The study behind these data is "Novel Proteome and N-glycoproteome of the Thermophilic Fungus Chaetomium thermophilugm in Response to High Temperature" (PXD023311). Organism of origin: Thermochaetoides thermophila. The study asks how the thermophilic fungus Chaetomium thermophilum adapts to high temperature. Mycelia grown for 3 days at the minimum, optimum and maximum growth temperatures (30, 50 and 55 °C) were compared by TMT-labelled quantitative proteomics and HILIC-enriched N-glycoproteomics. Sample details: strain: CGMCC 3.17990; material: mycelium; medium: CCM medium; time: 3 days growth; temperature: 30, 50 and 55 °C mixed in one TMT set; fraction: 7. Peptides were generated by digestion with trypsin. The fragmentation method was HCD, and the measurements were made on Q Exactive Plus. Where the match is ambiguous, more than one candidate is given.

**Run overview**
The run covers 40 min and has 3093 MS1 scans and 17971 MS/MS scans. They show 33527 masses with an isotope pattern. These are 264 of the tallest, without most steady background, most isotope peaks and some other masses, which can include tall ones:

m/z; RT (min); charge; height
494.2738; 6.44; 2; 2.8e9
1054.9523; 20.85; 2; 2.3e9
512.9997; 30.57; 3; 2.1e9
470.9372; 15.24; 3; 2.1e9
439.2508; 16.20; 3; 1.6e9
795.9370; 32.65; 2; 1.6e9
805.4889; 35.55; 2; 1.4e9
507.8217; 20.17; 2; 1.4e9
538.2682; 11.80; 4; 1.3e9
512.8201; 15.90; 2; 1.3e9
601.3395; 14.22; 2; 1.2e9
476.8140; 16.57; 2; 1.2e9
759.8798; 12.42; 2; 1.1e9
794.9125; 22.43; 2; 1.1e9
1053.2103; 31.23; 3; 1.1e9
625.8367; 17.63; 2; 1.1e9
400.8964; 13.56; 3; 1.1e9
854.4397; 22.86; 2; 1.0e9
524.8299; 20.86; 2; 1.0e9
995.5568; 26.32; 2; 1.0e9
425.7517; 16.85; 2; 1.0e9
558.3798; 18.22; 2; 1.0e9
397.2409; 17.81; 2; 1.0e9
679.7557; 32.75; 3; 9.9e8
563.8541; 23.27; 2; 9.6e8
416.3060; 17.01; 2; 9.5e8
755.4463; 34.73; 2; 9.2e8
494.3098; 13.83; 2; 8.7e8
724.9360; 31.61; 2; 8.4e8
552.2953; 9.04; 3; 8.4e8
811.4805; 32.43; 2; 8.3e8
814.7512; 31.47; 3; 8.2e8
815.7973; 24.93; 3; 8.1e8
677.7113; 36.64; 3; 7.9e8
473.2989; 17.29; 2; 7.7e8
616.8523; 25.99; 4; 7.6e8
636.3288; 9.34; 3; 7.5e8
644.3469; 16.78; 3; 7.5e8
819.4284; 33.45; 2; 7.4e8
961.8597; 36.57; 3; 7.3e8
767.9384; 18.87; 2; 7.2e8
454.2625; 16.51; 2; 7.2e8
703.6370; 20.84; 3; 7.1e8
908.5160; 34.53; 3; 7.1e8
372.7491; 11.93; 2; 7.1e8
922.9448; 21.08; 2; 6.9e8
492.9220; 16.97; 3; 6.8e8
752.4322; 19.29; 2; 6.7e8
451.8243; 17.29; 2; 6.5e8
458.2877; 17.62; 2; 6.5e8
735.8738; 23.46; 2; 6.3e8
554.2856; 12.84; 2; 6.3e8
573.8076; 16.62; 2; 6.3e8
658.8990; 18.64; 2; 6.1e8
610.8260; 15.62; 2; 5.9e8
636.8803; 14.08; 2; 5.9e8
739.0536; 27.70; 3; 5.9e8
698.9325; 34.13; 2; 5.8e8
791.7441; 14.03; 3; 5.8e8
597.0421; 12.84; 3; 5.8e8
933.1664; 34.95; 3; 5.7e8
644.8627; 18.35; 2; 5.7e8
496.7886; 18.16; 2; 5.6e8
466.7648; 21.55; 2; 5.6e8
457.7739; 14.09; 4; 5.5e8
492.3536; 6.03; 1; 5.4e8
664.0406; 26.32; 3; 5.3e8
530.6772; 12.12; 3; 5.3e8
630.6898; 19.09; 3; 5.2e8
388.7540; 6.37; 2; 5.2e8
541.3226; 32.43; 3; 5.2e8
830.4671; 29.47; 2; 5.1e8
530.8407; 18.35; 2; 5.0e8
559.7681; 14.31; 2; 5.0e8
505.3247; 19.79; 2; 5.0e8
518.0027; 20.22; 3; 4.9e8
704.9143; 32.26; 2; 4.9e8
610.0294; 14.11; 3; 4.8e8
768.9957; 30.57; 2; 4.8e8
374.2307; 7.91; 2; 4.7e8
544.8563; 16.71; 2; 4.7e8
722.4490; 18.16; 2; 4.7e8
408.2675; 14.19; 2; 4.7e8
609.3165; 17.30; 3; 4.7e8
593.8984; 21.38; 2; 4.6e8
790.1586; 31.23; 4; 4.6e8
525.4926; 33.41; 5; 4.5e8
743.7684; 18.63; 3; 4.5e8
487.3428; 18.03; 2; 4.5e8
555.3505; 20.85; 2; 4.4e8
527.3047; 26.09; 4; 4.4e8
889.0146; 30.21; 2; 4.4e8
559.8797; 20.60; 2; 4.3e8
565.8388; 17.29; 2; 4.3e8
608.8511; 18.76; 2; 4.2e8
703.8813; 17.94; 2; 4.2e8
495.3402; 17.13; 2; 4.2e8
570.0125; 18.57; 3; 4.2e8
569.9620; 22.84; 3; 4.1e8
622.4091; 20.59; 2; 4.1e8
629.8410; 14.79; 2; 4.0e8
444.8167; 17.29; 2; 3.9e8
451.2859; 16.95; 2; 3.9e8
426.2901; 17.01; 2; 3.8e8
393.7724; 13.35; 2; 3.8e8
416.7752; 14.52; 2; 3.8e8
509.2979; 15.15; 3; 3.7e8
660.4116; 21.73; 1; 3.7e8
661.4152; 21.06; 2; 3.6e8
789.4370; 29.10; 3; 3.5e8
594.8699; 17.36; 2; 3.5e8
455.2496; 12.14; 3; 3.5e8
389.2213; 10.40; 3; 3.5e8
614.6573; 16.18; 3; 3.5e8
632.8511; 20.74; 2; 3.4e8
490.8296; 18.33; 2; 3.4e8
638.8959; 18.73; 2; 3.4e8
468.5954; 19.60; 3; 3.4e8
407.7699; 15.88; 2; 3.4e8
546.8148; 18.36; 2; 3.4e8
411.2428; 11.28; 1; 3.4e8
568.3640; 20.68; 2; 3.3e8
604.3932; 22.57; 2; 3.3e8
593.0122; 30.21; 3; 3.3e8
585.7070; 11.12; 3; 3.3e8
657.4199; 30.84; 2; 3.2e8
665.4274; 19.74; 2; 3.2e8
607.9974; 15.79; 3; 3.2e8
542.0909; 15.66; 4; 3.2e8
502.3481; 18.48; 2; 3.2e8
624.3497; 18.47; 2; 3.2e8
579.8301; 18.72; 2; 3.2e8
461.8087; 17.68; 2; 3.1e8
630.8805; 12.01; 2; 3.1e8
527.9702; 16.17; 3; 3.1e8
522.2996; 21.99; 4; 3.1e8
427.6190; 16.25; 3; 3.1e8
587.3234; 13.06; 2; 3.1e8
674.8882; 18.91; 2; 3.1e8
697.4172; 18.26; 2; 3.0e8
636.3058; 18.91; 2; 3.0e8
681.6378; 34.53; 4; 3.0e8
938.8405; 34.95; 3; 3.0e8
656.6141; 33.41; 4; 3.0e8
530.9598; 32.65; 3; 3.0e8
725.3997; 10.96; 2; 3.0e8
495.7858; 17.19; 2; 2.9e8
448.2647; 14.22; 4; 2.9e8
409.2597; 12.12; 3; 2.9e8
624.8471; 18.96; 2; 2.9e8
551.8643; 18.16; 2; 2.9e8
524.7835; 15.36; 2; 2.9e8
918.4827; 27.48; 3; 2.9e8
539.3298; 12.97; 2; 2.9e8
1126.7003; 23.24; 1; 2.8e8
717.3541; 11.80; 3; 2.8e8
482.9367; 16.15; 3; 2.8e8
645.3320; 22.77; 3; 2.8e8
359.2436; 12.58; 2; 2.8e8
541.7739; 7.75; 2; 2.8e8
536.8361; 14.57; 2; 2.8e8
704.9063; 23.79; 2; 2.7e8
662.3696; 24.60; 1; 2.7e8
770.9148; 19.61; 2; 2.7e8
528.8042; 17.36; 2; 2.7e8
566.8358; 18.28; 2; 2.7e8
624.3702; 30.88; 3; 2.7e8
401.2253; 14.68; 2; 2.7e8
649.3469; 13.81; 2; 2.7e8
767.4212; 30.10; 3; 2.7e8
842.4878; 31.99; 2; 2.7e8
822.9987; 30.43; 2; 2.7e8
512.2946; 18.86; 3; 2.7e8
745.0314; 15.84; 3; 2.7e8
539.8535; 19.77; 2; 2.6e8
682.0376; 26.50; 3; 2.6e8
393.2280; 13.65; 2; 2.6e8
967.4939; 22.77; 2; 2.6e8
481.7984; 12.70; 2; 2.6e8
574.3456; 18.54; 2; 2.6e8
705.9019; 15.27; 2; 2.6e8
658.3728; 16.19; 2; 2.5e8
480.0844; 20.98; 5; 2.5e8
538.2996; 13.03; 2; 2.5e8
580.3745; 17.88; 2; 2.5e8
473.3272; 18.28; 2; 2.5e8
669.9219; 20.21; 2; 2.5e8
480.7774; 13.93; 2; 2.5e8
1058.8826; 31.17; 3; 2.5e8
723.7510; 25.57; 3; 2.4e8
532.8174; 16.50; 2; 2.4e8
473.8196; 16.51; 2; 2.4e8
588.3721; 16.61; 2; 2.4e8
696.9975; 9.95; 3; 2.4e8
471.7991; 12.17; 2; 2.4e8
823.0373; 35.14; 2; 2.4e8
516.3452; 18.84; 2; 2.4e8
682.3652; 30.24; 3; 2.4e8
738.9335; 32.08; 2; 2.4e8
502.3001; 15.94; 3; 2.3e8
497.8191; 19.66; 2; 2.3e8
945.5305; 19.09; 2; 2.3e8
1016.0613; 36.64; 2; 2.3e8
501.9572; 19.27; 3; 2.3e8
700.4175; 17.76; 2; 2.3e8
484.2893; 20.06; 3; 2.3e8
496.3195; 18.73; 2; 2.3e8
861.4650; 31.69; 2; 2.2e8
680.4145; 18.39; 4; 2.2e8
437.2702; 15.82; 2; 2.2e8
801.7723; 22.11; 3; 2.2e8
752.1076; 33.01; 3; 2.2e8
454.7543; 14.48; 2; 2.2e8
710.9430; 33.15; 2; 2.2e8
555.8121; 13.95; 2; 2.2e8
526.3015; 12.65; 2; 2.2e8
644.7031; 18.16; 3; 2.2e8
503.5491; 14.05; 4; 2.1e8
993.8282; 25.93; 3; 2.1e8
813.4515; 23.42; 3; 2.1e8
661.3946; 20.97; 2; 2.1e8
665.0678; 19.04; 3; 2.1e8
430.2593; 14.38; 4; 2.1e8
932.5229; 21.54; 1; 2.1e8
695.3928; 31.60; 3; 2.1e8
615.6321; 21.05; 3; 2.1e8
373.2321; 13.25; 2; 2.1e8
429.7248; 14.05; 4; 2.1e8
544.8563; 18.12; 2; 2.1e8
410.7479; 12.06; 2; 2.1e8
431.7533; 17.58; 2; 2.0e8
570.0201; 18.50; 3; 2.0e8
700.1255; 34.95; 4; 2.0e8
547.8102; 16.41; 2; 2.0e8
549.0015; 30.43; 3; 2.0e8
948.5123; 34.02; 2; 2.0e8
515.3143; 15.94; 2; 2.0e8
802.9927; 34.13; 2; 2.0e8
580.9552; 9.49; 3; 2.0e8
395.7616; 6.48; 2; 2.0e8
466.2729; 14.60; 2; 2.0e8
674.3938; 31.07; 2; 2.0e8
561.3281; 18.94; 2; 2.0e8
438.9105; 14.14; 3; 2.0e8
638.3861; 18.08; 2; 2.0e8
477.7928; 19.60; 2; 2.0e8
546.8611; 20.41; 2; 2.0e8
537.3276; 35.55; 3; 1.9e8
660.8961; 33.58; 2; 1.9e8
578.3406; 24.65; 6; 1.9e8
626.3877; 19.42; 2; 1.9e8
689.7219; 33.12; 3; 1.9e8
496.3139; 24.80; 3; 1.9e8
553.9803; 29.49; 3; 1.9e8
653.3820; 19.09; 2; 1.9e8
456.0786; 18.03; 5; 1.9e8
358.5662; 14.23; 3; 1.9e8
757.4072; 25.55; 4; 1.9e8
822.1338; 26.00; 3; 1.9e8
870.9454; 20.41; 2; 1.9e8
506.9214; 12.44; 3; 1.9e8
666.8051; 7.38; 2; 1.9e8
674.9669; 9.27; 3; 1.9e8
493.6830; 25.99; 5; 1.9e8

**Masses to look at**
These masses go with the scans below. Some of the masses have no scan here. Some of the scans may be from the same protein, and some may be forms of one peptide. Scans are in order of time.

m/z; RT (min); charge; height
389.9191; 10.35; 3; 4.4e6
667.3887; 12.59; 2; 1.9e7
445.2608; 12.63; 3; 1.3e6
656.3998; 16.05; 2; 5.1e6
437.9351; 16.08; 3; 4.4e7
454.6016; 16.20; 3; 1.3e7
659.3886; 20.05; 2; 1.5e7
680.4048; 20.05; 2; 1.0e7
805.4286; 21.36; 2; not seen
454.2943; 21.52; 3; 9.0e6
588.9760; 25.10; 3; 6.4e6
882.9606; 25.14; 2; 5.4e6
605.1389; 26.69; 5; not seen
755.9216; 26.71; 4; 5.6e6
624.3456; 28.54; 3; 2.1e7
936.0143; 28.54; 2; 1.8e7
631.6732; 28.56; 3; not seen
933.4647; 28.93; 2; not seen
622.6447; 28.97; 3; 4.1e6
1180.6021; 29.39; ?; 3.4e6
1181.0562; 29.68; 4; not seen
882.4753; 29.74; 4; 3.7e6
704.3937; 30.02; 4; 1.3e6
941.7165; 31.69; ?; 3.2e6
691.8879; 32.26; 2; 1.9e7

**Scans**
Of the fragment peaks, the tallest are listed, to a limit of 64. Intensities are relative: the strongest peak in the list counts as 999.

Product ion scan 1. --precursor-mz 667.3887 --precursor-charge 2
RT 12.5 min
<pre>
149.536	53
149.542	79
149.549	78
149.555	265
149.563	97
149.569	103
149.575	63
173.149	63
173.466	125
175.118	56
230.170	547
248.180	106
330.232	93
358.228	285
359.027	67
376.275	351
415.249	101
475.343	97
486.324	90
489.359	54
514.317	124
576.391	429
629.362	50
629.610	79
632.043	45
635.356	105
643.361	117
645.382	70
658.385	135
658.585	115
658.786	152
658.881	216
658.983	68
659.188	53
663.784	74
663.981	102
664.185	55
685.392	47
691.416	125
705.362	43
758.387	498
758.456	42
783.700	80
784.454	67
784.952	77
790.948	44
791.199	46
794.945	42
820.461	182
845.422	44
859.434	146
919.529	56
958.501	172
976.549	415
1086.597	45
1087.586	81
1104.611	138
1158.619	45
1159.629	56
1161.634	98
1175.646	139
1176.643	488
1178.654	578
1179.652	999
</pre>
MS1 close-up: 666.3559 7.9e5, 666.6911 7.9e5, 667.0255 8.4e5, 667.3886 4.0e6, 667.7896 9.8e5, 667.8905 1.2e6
Annotated peaks:
230.170	whole tag
330.232	a1
358.228	b1
376.275	y1
415.249	b2
475.343	y2
486.324	a3
514.317	b3
576.391	y3
643.361	b4
658.385	p-H2O²⁺
658.881	p-NH3²⁺
691.416	y4
758.387	b5
820.461	y5
859.434	b6
919.529	y6
958.501	b7
976.549	y7
Likeliest peptide: (tmt)-QGVEDTVK(tmt)
Estimated probability: 0.99
Next best: n/a
Source protein: NAD-dependent epimerase/dehydratase domain-containing protein (CTHT_0041370, G0SA86, Chaetomium thermophilum)

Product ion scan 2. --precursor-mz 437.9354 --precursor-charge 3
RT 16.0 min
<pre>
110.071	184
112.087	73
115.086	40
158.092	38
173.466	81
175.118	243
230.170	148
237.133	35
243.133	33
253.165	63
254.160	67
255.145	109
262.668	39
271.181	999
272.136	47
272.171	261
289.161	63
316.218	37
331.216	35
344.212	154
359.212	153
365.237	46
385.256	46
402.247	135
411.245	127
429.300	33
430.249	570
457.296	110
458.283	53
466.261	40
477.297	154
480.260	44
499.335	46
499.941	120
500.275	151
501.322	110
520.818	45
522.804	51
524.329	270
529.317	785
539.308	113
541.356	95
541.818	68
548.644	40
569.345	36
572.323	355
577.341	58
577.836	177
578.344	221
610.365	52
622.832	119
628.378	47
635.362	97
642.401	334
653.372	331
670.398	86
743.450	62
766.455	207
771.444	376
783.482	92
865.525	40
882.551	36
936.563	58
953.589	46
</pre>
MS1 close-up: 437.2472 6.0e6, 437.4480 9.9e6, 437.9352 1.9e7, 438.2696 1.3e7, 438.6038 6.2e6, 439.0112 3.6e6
Annotated peaks:
112.087	imm(R-NH3)
158.092	y1-NH3
175.118	y1
230.170	whole tag
243.133	internal LE
254.160	y2-H2O
255.145	y2-NH3
262.668	y4-NH3²⁺
271.181	y4²⁺
272.171	y2
331.216	a1
359.212	b1
411.245	y3-NH3
430.249	b2
477.297	y8²⁺
501.322	a3
520.818	b7²⁺
524.329	y4-NH3
529.317	b3
541.356	y4
569.345	b8²⁺
642.401	b4
653.372	y5-NH3
670.398	y5
743.450	a5
766.455	y6-NH3
771.444	b5
783.482	y6
865.525	y7-NH3
882.551	y7
936.563	y8-NH3
953.589	y8
Likeliest peptide: (tmt)-EAVLEIRPR
Estimated probability: 0.99
Next best: n/a
Source protein: Dolichyl-diphosphooligosaccharide--protein glycosyltransferase subunit 1 (CTHT_0057180, G0SCG8, Chaetomium thermophilum)

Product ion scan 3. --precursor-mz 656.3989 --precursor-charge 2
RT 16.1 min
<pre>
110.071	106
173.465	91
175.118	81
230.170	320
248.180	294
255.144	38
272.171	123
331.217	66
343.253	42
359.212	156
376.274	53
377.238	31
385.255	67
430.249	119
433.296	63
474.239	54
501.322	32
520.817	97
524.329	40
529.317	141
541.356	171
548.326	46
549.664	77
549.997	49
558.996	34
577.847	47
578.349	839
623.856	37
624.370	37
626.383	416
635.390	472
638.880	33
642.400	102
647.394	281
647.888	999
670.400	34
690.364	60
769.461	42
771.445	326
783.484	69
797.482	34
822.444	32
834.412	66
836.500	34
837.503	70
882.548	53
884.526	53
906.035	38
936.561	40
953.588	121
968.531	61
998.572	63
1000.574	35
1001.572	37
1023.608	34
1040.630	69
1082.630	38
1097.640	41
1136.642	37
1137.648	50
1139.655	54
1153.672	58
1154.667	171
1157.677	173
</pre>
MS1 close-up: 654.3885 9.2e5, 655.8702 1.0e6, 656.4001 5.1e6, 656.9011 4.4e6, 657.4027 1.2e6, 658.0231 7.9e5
Same neutral mass as scan 2, in a different charge state and at about the same time. Shared peaks include that scan's b7²⁺, y1, y2, y4, y5, y6, y7 and y8.
Annotated peaks:
175.118	y1
230.170	whole tag
255.144	y2-NH3
272.171	y2
331.217	a1
359.212	b1
430.249	b2
501.322	a3
520.817	b7²⁺
524.329	y4-NH3
529.317	b3
541.356	y4
642.400	b4
647.394	p-H2O²⁺
647.888	p-NH3²⁺
670.400	y5
771.445	b5
783.484	y6
882.548	y7
884.526	b6
936.561	y8-NH3
953.588	y8
1023.608	b7-NH3
1040.630	b7
Likeliest peptide: (tmt)-EAVLEIRPR
Estimated probability: 0.99
Next best: n/a
Source protein: Dolichyl-diphosphooligosaccharide--protein glycosyltransferase subunit 1 (CTHT_0057180, G0SCG8, Chaetomium thermophilum)

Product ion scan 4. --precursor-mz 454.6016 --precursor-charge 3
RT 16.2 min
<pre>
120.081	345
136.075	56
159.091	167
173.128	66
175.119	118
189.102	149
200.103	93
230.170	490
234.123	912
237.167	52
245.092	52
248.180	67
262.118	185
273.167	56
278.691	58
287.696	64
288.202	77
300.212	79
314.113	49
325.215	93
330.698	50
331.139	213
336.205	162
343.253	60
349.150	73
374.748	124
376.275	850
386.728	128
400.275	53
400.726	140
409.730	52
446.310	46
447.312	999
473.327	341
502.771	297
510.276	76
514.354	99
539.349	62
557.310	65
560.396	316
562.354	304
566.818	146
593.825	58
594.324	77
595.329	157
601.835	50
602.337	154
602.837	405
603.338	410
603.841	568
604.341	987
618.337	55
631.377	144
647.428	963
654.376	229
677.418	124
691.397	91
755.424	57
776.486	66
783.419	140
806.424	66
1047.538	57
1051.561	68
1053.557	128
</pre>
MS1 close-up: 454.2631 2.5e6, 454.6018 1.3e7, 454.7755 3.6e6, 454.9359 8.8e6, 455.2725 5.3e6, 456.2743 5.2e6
Annotated peaks:
159.091	imm(W)
230.170	whole tag
273.167	y2-NH3²⁺
278.691	b3²⁺
336.205	b4²⁺
343.253	b1
376.275	y1
400.275	b2
400.726	b5²⁺
510.276	y6²⁺
539.349	b3-NH3
562.354	y2
654.376	b4-NH3
691.397	y3
783.419	b5-NH3
806.424	y4
Likeliest peptide: (tmt)-LGRDEWK(tmt)
Estimated probability: 0.99
Next best: n/a
Source protein: NAD-dependent epimerase/dehydratase domain-containing protein (CTHT_0041370, G0SA86, Chaetomium thermophilum)

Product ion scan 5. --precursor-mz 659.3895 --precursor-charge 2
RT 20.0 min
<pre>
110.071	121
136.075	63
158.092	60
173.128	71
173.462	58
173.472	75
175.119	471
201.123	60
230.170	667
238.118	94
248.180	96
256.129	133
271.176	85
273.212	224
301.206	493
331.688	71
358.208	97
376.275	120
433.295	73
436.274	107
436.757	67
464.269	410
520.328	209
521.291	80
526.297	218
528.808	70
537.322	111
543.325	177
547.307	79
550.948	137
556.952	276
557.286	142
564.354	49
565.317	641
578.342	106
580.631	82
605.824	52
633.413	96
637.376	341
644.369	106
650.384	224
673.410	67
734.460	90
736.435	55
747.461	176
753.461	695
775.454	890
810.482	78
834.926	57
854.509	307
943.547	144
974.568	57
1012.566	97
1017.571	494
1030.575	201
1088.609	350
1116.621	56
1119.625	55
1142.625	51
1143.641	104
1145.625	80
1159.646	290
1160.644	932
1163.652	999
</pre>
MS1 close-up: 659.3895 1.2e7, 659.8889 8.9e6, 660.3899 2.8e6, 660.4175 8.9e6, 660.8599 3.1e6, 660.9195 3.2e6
Annotated peaks:
136.075	imm(Y)
158.092	y1-NH3
173.128	internal SI-CO
175.119	y1
201.123	internal SI
230.170	whole tag
238.118	internal PAS-H2O
256.129	internal PAS
271.176	y2-NH3
273.212	a1
301.206	b1
358.208	y3-NH3
436.274	a2
464.269	b2
526.297	y5-NH3
537.322	a3
543.325	y5
547.307	b3-H2O
565.317	b3
650.384	p-H2O²⁺
736.435	y7-NH3
747.461	a5
753.461	y7
775.454	b5
854.509	y8
943.547	b7
1012.566	b8-H2O
1017.571	y9
1030.575	b8
Likeliest peptide: (tmt)-AYTPLPASIR
Estimated probability: 0.99
Next best: n/a
Source protein: Dolichyl-diphosphooligosaccharide--protein glycosyltransferase subunit 1 (CTHT_0057180, G0SCG8, Chaetomium thermophilum)

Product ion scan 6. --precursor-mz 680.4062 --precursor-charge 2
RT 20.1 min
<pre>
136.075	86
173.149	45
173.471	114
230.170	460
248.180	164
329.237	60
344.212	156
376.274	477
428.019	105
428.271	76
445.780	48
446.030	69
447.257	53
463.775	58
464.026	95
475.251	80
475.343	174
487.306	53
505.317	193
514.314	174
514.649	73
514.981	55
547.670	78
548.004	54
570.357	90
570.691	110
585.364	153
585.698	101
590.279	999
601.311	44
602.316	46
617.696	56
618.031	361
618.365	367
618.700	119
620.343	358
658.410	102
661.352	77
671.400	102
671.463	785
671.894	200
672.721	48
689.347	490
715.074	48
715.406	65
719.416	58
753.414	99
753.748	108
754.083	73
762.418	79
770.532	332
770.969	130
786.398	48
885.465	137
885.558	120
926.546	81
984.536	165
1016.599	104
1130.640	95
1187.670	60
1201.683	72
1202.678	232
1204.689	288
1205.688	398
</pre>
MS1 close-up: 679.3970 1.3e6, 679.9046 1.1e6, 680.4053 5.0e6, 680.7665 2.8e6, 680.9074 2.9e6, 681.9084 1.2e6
Annotated peaks:
230.170	whole tag
344.212	b1
376.274	y1
447.257	a2
475.251	b2
475.343	y2
590.279	b3
661.352	a4
671.400	p-H2O²⁺
671.463	y4
671.894	p-NH3²⁺
689.347	b4
770.532	y5
786.398	b5
885.465	b6
885.558	y6
984.536	b7
1016.599	y7
Likeliest peptide: (tmt)-NMDVPVVK(tmt)
Estimated probability: 0.99
Next best: n/a
Source protein: Eukaryotic translation initiation factor 5A (CTHT_0029800, G0S8G5, Chaetomium thermophilum)

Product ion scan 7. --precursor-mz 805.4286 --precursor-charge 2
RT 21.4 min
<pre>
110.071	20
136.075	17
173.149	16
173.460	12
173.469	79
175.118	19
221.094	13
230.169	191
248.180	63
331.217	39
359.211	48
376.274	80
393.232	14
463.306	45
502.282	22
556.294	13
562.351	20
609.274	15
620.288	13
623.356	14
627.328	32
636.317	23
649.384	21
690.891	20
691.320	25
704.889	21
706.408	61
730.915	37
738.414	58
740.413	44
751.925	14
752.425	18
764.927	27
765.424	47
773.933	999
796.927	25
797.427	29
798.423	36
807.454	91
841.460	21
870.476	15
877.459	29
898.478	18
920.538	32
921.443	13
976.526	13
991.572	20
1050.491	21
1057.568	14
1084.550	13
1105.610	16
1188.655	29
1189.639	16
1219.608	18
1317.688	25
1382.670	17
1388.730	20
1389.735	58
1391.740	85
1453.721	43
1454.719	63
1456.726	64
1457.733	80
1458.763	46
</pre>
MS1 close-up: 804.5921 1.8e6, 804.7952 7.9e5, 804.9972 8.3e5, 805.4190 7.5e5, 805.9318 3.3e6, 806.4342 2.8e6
Annotated peaks: -
Likeliest peptide: no confident match

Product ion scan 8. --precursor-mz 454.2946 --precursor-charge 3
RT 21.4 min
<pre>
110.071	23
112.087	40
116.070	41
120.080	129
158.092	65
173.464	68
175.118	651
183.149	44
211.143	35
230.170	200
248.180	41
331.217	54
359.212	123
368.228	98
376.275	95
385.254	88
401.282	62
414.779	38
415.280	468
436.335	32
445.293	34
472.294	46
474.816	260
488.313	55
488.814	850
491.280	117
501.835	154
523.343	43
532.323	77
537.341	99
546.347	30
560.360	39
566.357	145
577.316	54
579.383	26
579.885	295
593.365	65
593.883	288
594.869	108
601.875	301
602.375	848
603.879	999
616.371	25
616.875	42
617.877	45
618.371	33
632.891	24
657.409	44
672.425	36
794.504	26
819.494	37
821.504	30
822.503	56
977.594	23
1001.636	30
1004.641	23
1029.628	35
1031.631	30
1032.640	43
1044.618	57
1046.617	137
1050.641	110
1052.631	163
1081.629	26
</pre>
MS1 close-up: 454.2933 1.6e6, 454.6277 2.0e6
Annotated peaks:
112.087	imm(R-NH3)
120.080	imm(F)
158.092	y1-NH3
175.118	y1
230.170	whole tag
331.217	a1
359.212	b1
368.228	y3-NH3
385.254	y3
415.280	b3²⁺
445.293	y5²⁺
472.294	b2
488.814	b4²⁺
501.835	y6²⁺
532.323	y4
537.341	b5²⁺
593.883	b6²⁺
Likeliest peptide: (tmt)-ELK(tmt)FPLR
Estimated probability: 0.99
Next best: n/a
Source protein: Dolichyl-diphosphooligosaccharide--protein glycosyltransferase subunit 1 (CTHT_0057180, G0SCG8, Chaetomium thermophilum)

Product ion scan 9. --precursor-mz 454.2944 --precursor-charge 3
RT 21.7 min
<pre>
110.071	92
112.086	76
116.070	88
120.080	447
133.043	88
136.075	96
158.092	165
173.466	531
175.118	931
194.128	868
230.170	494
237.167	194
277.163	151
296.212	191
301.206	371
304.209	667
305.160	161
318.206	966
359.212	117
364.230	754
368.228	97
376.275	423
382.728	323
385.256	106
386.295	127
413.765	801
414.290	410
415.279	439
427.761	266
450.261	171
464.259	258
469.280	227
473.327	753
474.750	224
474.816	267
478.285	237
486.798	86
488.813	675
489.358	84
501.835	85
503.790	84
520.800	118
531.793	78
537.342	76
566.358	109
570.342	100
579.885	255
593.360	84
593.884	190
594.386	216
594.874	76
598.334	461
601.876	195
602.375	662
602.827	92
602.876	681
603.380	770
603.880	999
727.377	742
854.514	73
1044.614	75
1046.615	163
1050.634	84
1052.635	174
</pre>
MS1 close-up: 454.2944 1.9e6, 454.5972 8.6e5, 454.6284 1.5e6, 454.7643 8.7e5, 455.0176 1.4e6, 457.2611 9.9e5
The same precursor as scan 8 and at about the same time. The peaks in common include scan 8's b1, b3²⁺, b4²⁺, b5²⁺, b6²⁺, y1, y3 and y6²⁺.
Annotated peaks:
112.086	imm(R-NH3)
120.080	imm(F)
158.092	y1-NH3
175.118	y1
230.170	whole tag
359.212	b1
368.228	y3-NH3
385.256	y3
415.279	b3²⁺
488.813	b4²⁺
501.835	y6²⁺
537.342	b5²⁺
593.884	b6²⁺
594.386	b6²⁺+i
Likeliest peptide: (tmt)-ELK(tmt)FPLR
Estimated probability: 0.95
Next best: n/a
Source protein: Dolichyl-diphosphooligosaccharide--protein glycosyltransferase subunit 1 (CTHT_0057180, G0SCG8, Chaetomium thermophilum)

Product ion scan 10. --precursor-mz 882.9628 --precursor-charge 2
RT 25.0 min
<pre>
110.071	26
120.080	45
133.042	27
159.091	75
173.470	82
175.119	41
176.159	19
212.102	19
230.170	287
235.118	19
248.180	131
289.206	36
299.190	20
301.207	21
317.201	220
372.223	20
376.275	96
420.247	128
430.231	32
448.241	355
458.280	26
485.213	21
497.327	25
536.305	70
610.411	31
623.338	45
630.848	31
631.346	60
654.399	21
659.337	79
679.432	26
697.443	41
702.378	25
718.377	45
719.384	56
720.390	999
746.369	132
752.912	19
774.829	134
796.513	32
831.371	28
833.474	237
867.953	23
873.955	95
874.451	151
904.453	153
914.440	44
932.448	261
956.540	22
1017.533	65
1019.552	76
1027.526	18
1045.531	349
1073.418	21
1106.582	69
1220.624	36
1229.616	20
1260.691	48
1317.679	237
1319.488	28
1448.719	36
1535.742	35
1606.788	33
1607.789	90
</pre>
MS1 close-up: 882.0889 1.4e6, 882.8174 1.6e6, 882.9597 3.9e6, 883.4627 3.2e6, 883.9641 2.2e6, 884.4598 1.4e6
Annotated peaks:
133.042	imm(C(cam))
159.091	imm(W)
212.102	internal PN
230.170	whole tag
289.206	a1
317.201	b1
376.275	y1
420.247	a2
430.231	b2-H2O
448.241	b2
485.213	internal PNSW
536.305	y2
623.338	y3
631.346	a4
659.337	b4
702.378	y4-H2O
718.377	a5
720.390	y4
746.369	b5
833.474	y5
873.955	p-H2O²⁺
874.451	p-NH3²⁺
904.453	a6
914.440	b6-H2O
932.448	b6
1017.533	a7
1019.552	y6
1027.526	b7-H2O
1045.531	b7
1106.582	y7
1220.624	y8
1229.616	b9
1317.679	y9
1448.719	y10
Likeliest peptide: (tmt)-SMPNSWLPSC(cam)K(tmt)
Estimated probability: 0.99
Next best: n/a
Source protein: Squalene monooxygenase (CTHT_0032780, G0S5A1, Chaetomium thermophilum)

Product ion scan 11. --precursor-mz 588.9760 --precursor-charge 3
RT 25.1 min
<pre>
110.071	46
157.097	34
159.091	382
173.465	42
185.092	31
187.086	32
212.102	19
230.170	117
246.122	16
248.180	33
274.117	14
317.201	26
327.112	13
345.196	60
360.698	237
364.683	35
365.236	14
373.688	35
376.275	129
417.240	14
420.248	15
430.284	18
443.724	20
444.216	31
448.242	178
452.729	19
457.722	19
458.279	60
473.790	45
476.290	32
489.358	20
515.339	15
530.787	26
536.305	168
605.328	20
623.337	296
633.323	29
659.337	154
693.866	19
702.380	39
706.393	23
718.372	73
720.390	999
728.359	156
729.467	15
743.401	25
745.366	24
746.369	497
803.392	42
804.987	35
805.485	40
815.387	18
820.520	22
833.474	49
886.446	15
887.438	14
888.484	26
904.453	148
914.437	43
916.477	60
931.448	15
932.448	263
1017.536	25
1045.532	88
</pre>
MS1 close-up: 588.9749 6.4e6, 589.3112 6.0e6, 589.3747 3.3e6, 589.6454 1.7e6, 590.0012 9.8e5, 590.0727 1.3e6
Same neutral mass as scan 10, in a different charge state and at about the same time. Shared peaks include that scan's b5, b6, b7, y1, y2, y3, y4 and y5.
Annotated peaks:
157.097	internal PS-CO
159.091	imm(W)
185.092	internal PS
212.102	internal PN
230.170	whole tag
246.122	internal SW-CO
274.117	internal SW
317.201	b1
360.698	y4²⁺
376.275	y1
417.240	y5²⁺
420.248	a2
448.242	b2
536.305	y2
605.328	y3-H2O
623.337	y3
659.337	b4
702.380	y4-H2O
718.372	a5
720.390	y4
728.359	b5-H2O
746.369	b5
833.474	y5
904.453	a6
914.437	b6-H2O
932.448	b6
1017.536	a7
1045.532	b7
Likeliest peptide: (tmt)-SMPNSWLPSC(cam)K(tmt)
Estimated probability: 0.99
Next best: n/a
Source protein: Squalene monooxygenase (CTHT_0032780, G0S5A1, Chaetomium thermophilum)

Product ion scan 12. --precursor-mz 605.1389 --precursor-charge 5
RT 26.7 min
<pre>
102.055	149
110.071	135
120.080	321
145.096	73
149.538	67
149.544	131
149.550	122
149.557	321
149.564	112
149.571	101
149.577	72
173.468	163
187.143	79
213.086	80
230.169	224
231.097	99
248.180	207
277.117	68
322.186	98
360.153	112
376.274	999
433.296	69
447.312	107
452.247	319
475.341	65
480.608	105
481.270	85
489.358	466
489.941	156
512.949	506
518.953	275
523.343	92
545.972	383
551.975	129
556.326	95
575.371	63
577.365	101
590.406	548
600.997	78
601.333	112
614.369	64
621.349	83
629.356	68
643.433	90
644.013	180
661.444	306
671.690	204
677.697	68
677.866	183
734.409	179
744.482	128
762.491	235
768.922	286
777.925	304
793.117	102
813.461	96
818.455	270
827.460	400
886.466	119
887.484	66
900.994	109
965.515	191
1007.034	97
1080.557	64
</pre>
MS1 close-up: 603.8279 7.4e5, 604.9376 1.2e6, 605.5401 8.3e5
Annotated peaks:
102.055	imm(E)
110.071	imm(H)
120.080	imm(F)
213.086	internal ET-H2O
230.169	whole tag
231.097	internal ET
277.117	internal FE
376.274	y1
452.247	b7³⁺
489.358	y2
489.941	b8³⁺
518.953	b9³⁺
551.975	b10³⁺
556.326	b5²⁺
590.406	y3
600.997	b11³⁺
601.333	p-H2O⁵⁺
643.433	y4-H2O
644.013	b12³⁺
661.444	y4
677.697	b13³⁺
677.866	b7²⁺
734.409	b8²⁺
744.482	y5-H2O
762.491	y5
768.922	b9-H2O²⁺
777.925	b9²⁺
818.455	b10-H2O²⁺
827.460	b10²⁺
900.994	b11²⁺
965.515	b12²⁺
1007.034	b13-H2O²⁺
1080.557	b14²⁺
Likeliest peptide: (tmt)-K(tmt)C(cam)LNHENISVFETEVTATIK(tmt) via the M+1 peak
Estimated probability: 0.99
Next best: n/a
Source protein: Squalene monooxygenase (CTHT_0032780, G0S5A1, Chaetomium thermophilum)

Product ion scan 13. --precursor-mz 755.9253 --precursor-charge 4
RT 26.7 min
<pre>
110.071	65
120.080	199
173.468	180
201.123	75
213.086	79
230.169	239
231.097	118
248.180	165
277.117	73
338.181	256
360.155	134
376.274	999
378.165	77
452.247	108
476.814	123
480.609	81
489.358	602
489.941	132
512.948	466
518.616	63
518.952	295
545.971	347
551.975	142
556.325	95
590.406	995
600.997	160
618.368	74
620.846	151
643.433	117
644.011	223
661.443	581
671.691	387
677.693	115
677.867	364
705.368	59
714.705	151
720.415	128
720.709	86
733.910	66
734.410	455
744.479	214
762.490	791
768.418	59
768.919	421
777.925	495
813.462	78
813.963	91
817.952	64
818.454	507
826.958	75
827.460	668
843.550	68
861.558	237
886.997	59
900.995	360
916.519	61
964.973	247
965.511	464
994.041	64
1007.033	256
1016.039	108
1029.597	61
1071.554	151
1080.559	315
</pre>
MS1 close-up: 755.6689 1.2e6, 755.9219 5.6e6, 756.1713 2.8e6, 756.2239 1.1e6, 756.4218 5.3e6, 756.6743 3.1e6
Annotated peaks:
110.071	imm(H)
120.080	imm(F)
201.123	internal IS
213.086	internal ET-H2O
230.169	whole tag
231.097	internal ET
277.117	internal FE
360.155	internal FET-H2O
376.274	y1
378.165	internal FET
452.247	b7³⁺
489.358	y2
489.941	b8³⁺
518.952	b9³⁺
551.975	b10³⁺
556.325	b5²⁺
590.406	y3
600.997	b11³⁺
620.846	b6²⁺
643.433	y4-H2O
644.011	b12³⁺
661.443	y4
677.693	b13³⁺
677.867	b7²⁺
720.709	b14³⁺
733.910	y11²⁺
734.410	b8²⁺
744.479	y5-H2O
762.490	y5
768.919	b9-H2O²⁺
777.925	b9²⁺
818.454	b10-H2O²⁺
827.460	b10²⁺
843.550	y6-H2O
861.558	y6
900.995	b11²⁺
965.511	b12²⁺
1007.033	b13-H2O²⁺
1016.039	b13²⁺
1071.554	b14-H2O²⁺
1080.559	b14²⁺
Likeliest peptide: (tmt)-K(tmt)C(cam)LNHENISVFETEVTATIK(tmt)
Estimated probability: 0.90
Next best: n/a
Source protein: Squalene monooxygenase (CTHT_0032780, G0S5A1, Chaetomium thermophilum)

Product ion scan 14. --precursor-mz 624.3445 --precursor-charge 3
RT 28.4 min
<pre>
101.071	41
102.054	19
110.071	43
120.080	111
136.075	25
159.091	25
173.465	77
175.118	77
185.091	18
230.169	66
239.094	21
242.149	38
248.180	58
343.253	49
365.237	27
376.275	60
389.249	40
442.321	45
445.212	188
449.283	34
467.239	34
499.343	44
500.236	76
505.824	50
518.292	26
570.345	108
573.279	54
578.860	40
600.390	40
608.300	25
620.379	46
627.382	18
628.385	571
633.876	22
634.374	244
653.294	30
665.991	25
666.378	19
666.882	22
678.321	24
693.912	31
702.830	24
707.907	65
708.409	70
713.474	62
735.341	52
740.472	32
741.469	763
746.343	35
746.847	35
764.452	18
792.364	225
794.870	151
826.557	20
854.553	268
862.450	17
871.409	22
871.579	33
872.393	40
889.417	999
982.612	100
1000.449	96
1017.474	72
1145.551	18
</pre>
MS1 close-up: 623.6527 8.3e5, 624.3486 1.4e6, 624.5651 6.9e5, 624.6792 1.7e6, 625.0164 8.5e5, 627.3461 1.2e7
Annotated peaks:
101.071	imm(Q)
102.054	imm(E)
175.118	y1
230.169	whole tag
242.149	internal LQ
343.253	b1
389.249	y3
442.321	b2
445.212	y8²⁺
499.343	b3
500.236	y9-H2O²⁺
518.292	y4
600.390	a4
628.385	b4
678.321	y5
713.474	a5
735.341	y6
741.469	b5
792.364	y7
826.557	a6
854.553	b6
871.409	y8-H2O
872.393	y8-NH3
889.417	y8
982.612	b7
1000.449	y9-NH3
1017.474	y9
Likeliest peptide: (tmt)-IVGELLQPGGC(cam)ETLR
Estimated probability: 0.99
Next best: n/a
Source protein: Squalene monooxygenase (CTHT_0032780, G0S5A1, Chaetomium thermophilum)

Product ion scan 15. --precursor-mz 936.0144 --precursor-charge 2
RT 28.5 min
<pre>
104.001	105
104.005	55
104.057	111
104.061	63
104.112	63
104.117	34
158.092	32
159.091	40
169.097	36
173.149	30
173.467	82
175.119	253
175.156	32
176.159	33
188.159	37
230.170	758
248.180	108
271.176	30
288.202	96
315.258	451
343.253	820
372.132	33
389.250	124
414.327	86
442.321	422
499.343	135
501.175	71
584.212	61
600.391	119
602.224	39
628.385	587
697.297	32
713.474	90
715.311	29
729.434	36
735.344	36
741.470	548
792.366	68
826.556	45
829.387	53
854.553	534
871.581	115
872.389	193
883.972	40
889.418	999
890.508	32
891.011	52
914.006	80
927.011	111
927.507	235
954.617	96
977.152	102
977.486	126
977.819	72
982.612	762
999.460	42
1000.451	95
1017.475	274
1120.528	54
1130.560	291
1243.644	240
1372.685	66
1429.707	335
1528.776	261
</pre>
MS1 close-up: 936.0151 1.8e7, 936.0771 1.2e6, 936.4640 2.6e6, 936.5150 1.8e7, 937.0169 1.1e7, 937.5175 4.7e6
Same neutral mass as scan 14, in a different charge state and at about the same time. Shared peaks include that scan's b6, b7, y1, y3, y6, y7, y8 and y9.
Annotated peaks:
158.092	y1-NH3
175.119	y1
230.170	whole tag
271.176	y2-NH3
288.202	y2
315.258	a1
343.253	b1
372.132	internal PGGC(cam)
389.250	y3
414.327	a2
442.321	b2
499.343	b3
501.175	internal PGGC(cam)E
600.391	a4
602.224	internal PGGC(cam)ET
628.385	b4
713.474	a5
735.344	y6
741.470	b5
792.366	y7
826.556	a6
854.553	b6
872.389	y8-NH3
889.418	y8
927.011	p-H2O²⁺
927.507	p-NH3²⁺
954.617	a7
982.612	b7
999.460	y9-H2O
1000.451	y9-NH3
1017.475	y9
1130.560	y10
1243.644	y11
1372.685	y12
1429.707	y13
1528.776	y14
Likeliest peptide: (tmt)-IVGELLQPGGC(cam)ETLR
Estimated probability: 0.99
Next best: n/a
Source protein: Squalene monooxygenase (CTHT_0032780, G0S5A1, Chaetomium thermophilum)

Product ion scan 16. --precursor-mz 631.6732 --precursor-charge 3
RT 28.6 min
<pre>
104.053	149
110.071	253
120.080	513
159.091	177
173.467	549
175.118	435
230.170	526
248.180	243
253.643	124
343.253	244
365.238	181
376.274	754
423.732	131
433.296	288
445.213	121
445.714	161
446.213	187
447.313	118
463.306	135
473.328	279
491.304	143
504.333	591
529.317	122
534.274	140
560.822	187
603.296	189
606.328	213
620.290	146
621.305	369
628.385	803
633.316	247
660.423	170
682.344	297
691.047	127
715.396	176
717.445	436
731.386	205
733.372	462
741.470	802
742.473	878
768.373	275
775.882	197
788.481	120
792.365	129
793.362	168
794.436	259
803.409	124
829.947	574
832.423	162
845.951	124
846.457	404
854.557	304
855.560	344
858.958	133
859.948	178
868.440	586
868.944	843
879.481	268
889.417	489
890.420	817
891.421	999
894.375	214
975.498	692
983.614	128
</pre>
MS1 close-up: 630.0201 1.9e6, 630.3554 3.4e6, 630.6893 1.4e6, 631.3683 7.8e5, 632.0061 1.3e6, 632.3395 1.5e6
Annotated peaks: -
Likeliest peptide: not identified

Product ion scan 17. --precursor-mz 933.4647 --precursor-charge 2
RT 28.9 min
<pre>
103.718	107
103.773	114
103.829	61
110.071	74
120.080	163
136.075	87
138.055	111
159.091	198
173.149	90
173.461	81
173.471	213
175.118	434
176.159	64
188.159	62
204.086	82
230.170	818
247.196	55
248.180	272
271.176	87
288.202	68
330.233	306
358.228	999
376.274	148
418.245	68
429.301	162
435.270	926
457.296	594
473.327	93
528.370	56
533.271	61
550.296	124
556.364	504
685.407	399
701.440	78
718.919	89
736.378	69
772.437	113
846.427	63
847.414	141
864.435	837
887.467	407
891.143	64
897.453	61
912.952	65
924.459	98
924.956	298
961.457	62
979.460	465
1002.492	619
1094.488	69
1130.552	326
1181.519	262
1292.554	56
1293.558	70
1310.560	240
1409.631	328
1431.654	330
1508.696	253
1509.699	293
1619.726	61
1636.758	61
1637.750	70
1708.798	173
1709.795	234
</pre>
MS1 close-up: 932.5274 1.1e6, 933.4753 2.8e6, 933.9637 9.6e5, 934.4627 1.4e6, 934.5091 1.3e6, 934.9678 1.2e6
Annotated peaks:
120.080	imm(F)
159.091	imm(W)
175.118	y1
230.170	whole tag
271.176	y2-NH3
288.202	y2
330.233	a1
358.228	b1
418.245	y3-NH3
429.301	a2
435.270	y3
457.296	b2
528.370	a3
533.271	y4-NH3
550.296	y4
556.364	b3
685.407	b4
736.378	y5
772.437	b5
846.427	y6-H2O
847.414	y6-NH3
864.435	y6
887.467	b6
924.459	p-H2O²⁺
924.956	p-NH3²⁺
961.457	y7-H2O
979.460	y7
1002.492	b7
1094.488	y8
1130.552	b8
1181.519	y9
1292.554	y10-H2O
1293.558	y10-H2O+i
1310.560	y10
1409.631	y11
1431.654	b10
1508.696	y12
1509.699	y12+i
Likeliest peptide: (tmt)-QVVESDDQWDFLR
Estimated probability: 0.99
Next best: n/a
Source protein: NCT transcriptional regulatory complex subunit A (CTHT_0022570, G0S4E9, Chaetomium thermophilum)

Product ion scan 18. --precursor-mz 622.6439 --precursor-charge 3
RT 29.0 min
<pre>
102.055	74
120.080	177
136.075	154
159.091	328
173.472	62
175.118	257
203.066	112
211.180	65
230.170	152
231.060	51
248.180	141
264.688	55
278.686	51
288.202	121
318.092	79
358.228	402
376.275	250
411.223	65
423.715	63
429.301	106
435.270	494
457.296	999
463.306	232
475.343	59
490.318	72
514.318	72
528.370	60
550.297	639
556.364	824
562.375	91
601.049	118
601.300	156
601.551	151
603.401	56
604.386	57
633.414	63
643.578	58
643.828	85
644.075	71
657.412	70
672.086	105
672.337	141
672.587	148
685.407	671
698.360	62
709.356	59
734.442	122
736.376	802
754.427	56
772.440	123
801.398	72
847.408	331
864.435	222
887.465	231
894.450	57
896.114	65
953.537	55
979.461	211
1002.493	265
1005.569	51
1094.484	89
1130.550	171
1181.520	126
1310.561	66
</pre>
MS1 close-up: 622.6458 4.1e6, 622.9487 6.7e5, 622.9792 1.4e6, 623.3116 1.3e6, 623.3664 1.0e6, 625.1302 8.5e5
Same neutral mass as scan 17, in a different charge state and at about the same time. The peaks in common include scan 17's y3, y4, y5, y6, y7, y8, y9 and y10.
Annotated peaks:
102.055	imm(E)
120.080	imm(F)
159.091	imm(W)
175.118	y1
203.066	internal SD
230.170	whole tag
231.060	internal DD
288.202	y2
318.092	internal SDD
358.228	b1
423.715	y6-H2O²⁺
429.301	a2
435.270	y3
457.296	b2
528.370	a3
550.297	y4
556.364	b3
657.412	a4
685.407	b4
736.376	y5
754.427	b5-H2O
772.440	b5
847.408	y6-NH3
864.435	y6
887.465	b6
979.461	y7
1002.493	b7
1094.484	y8
1130.550	b8
1181.520	y9
1310.561	y10
Likeliest peptide: (tmt)-QVVESDDQWDFLR
Estimated probability: 0.99
Next best: n/a
Source protein: NCT transcriptional regulatory complex subunit A (CTHT_0022570, G0S4E9, Chaetomium thermophilum)

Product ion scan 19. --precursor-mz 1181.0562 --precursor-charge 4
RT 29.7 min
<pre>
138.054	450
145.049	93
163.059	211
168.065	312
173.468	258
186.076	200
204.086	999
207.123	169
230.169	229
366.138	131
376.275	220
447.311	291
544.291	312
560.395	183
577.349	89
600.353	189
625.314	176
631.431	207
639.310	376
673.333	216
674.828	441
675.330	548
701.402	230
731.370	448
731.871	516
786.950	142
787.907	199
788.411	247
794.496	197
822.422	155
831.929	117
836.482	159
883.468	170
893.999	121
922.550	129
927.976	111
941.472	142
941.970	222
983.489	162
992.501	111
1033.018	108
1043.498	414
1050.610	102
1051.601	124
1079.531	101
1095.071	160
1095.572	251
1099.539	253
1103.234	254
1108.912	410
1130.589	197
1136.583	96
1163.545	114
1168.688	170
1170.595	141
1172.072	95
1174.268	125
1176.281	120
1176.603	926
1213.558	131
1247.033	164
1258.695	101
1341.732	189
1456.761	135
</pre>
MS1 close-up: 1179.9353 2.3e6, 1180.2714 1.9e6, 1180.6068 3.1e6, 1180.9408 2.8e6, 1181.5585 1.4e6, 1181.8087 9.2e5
Annotated peaks: -
Likeliest peptide: no reliable match
Part of the spectrum fits: (tmt)-QADEPLC(cam)PHALLSGYTVDGSFQQYAIAK(tmt)/3 at m/z 1179.94, with y1 376.275, y2 447.311, b3 544.291, y3 560.395, y4 631.431, b4 673.333, y5 794.496, b6 883.468, y6 922.550, b7 1043.498, y7 1050.610, y10 1341.732, y11 1456.761

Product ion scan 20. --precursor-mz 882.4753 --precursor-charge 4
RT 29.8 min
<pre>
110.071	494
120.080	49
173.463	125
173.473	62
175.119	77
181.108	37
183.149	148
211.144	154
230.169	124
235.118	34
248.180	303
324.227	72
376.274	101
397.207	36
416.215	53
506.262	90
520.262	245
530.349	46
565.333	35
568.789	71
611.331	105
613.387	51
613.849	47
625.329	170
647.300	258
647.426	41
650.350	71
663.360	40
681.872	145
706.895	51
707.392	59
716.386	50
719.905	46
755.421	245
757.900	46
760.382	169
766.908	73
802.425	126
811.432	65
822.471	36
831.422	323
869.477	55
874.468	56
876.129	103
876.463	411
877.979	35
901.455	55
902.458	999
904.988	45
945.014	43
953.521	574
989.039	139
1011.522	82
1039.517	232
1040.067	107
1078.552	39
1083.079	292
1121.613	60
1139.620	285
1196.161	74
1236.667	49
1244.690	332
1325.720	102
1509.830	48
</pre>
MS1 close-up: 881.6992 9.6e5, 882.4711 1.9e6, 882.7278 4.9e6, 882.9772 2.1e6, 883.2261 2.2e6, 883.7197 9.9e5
Annotated peaks:
120.080	imm(F)
175.119	y1
230.169	whole tag
1078.552	y9
1196.161	b20²⁺
1509.830	b12
Likeliest peptide: (tmt)-TGTTSYVLNVPFLEGPRTVEGVEYGEVQVR via the M+1 peak
Estimated probability: 0.35
Next best: (tmt)-IYC(cam)K(tmt)GADTVILERLNDQNPHVDQTLR, probability 0.20
Different peptides fit this precursor.
Source protein: Dolichyl-diphosphooligosaccharide--protein glycosyltransferase subunit 1 (CTHT_0057180, G0SCG8, Chaetomium thermophilum), if the peptide is right

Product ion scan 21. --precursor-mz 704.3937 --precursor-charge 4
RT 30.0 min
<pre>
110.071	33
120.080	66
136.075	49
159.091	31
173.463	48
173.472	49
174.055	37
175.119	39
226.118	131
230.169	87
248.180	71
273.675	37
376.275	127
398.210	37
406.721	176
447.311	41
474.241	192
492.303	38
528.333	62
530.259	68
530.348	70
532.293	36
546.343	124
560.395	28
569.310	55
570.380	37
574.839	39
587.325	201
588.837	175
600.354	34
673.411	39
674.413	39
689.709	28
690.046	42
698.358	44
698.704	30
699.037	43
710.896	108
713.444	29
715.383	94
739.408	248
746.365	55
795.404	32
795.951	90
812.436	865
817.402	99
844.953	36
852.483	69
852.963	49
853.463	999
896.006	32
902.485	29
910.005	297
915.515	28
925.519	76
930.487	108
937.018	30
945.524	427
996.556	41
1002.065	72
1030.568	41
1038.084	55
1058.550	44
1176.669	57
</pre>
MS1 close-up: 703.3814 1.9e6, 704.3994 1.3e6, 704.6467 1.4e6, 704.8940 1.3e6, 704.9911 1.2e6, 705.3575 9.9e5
Annotated peaks:
110.071	imm(H)
120.080	imm(F)
175.119	y1
226.118	internal PQ
230.169	whole tag
398.210	y8-NH3²⁺
406.721	y8²⁺
474.241	y5
530.259	internal PFGID
532.293	b7²⁺
569.310	b13³⁺
587.325	y6
588.837	b8²⁺
698.358	y7-NH3
710.896	b10²⁺
715.383	y7
739.408	b11²⁺
795.404	y8-NH3
795.951	b12²⁺
812.436	y8
844.953	b13-NH3²⁺
852.483	b5
853.463	b13²⁺
910.005	b14²⁺
925.519	y9
937.018	b15-NH3²⁺
945.524	b15²⁺
996.556	y10
1002.065	b16²⁺
1176.669	b8
Likeliest peptide: (tmt)-THLRDPNLPFGIDLALPQIGGNAR
Estimated probability: 0.99
Next best: n/a
Source protein: 2-nitropropane dioxygenase-like protein (CTHT_0066250, G0SGG5, Chaetomium thermophilum)

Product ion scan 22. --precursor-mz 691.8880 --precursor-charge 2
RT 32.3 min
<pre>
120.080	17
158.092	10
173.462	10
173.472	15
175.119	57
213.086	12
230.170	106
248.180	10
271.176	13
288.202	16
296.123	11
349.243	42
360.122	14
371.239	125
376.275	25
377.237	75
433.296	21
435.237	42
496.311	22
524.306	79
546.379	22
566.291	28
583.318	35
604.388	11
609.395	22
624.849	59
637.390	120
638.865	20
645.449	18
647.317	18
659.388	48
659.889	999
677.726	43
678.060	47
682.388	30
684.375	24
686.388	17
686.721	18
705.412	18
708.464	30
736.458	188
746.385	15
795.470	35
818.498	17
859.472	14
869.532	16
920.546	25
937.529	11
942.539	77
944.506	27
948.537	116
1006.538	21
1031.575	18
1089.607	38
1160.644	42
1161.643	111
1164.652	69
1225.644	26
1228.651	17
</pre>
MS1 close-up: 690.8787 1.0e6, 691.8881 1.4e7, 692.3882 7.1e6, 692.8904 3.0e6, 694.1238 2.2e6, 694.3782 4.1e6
Annotated peaks:
120.080	imm(F)
158.092	y1-NH3
175.119	y1
230.170	whole tag
271.176	y2-NH3
288.202	y2
349.243	a1
360.122	internal PDM(ox)
371.239	y3-CH4SO
377.237	b1
435.237	y3
496.311	a2
524.306	b2
583.318	y5-CH4SO
609.395	a3
637.390	b3
647.317	y5
659.889	p-CH4SO²⁺
682.388	y6-CH4SO
708.464	a4
736.458	b4
746.385	y6
795.470	y7-CH4SO
859.472	y7
920.546	a6
942.539	y8-CH4SO
948.537	b6
1006.538	y8
1031.575	b7-CH4SO
Likeliest peptide: (tmt)-FFIVPDM(ox)LR
Estimated probability: 0.99
Next best: n/a
Source protein: Small nuclear ribonucleoprotein Sm D3 (CTHT_0065260, G0SG70, Chaetomium thermophilum)

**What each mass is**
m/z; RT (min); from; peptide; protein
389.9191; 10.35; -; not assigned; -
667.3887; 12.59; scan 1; (tmt)-QGVEDTVK(tmt); NAD-dependent epimerase/dehydratase domain-containing protein (G0SA86)
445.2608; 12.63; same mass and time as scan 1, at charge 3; (tmt)-QGVEDTVK(tmt); NAD-dependent epimerase/dehydratase domain-containing protein (G0SA86)
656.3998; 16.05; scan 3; (tmt)-EAVLEIRPR; Dolichyl-diphosphooligosaccharide--protein glycosyltransferase subunit 1 (G0SCG8)
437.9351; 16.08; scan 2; (tmt)-EAVLEIRPR; Dolichyl-diphosphooligosaccharide--protein glycosyltransferase subunit 1 (G0SCG8)
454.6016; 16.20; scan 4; (tmt)-LGRDEWK(tmt); NAD-dependent epimerase/dehydratase domain-containing protein (G0SA86)
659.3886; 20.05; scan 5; (tmt)-AYTPLPASIR; Dolichyl-diphosphooligosaccharide--protein glycosyltransferase subunit 1 (G0SCG8)
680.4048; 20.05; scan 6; (tmt)-NMDVPVVK(tmt); Eukaryotic translation initiation factor 5A (G0S8G5)
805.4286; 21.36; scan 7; not assigned; -
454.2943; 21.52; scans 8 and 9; (tmt)-ELK(tmt)FPLR; Dolichyl-diphosphooligosaccharide--protein glycosyltransferase subunit 1 (G0SCG8)
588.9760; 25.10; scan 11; (tmt)-SMPNSWLPSC(cam)K(tmt); Squalene monooxygenase (G0S5A1)
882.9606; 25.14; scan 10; (tmt)-SMPNSWLPSC(cam)K(tmt); Squalene monooxygenase (G0S5A1)
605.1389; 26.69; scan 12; (tmt)-K(tmt)C(cam)LNHENISVFETEVTATIK(tmt) via the M+1 peak; Squalene monooxygenase (G0S5A1)
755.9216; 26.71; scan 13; (tmt)-K(tmt)C(cam)LNHENISVFETEVTATIK(tmt); Squalene monooxygenase (G0S5A1)
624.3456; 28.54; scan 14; (tmt)-IVGELLQPGGC(cam)ETLR; Squalene monooxygenase (G0S5A1)
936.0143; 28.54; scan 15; (tmt)-IVGELLQPGGC(cam)ETLR; Squalene monooxygenase (G0S5A1)
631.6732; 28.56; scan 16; not assigned; -
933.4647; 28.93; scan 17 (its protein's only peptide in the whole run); (tmt)-QVVESDDQWDFLR; NCT transcriptional regulatory complex subunit A (G0S4E9) (rests on one peptide)
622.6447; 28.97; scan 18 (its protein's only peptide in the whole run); (tmt)-QVVESDDQWDFLR; NCT transcriptional regulatory complex subunit A (G0S4E9) (rests on one peptide)
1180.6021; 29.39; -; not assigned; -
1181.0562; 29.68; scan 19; not assigned; -
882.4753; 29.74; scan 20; (tmt)-TGTTSYVLNVPFLEGPRTVEGVEYGEVQVR via the M+1 peak (only a guess); Dolichyl-diphosphooligosaccharide--protein glycosyltransferase subunit 1 (G0SCG8), if the peptide is right
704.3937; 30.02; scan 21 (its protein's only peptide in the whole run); (tmt)-THLRDPNLPFGIDLALPQIGGNAR; 2-nitropropane dioxygenase-like protein (G0SGG5) (rests on one peptide)
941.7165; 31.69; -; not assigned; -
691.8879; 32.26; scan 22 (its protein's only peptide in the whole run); (tmt)-FFIVPDM(ox)LR; Small nuclear ribonucleoprotein Sm D3 (G0SG70) (rests on one peptide)

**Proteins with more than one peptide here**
- Scans 1 and 4: 2 peptides of NAD-dependent epimerase/dehydratase domain-containing protein (CTHT_0041370, G0SA86, Chaetomium thermophilum). These scans cover residues 135-142 and 228-234 of its 235 residues.
- Scans 2, 3, 5, 8 and 9: 3 peptides of Dolichyl-diphosphooligosaccharide--protein glycosyltransferase subunit 1 (CTHT_0057180, G0SCG8, Chaetomium thermophilum). These scans cover residues 135-144, 287-293 and 319-327 of its 487 residues. Scan 20 may belong here too.
- Scans 10, 11, 12, 13, 14 and 15: 3 peptides of Squalene monooxygenase (CTHT_0032780, G0S5A1, Chaetomium thermophilum). These scans cover residues 62-76, 147-166 and 309-319 of its 499 residues.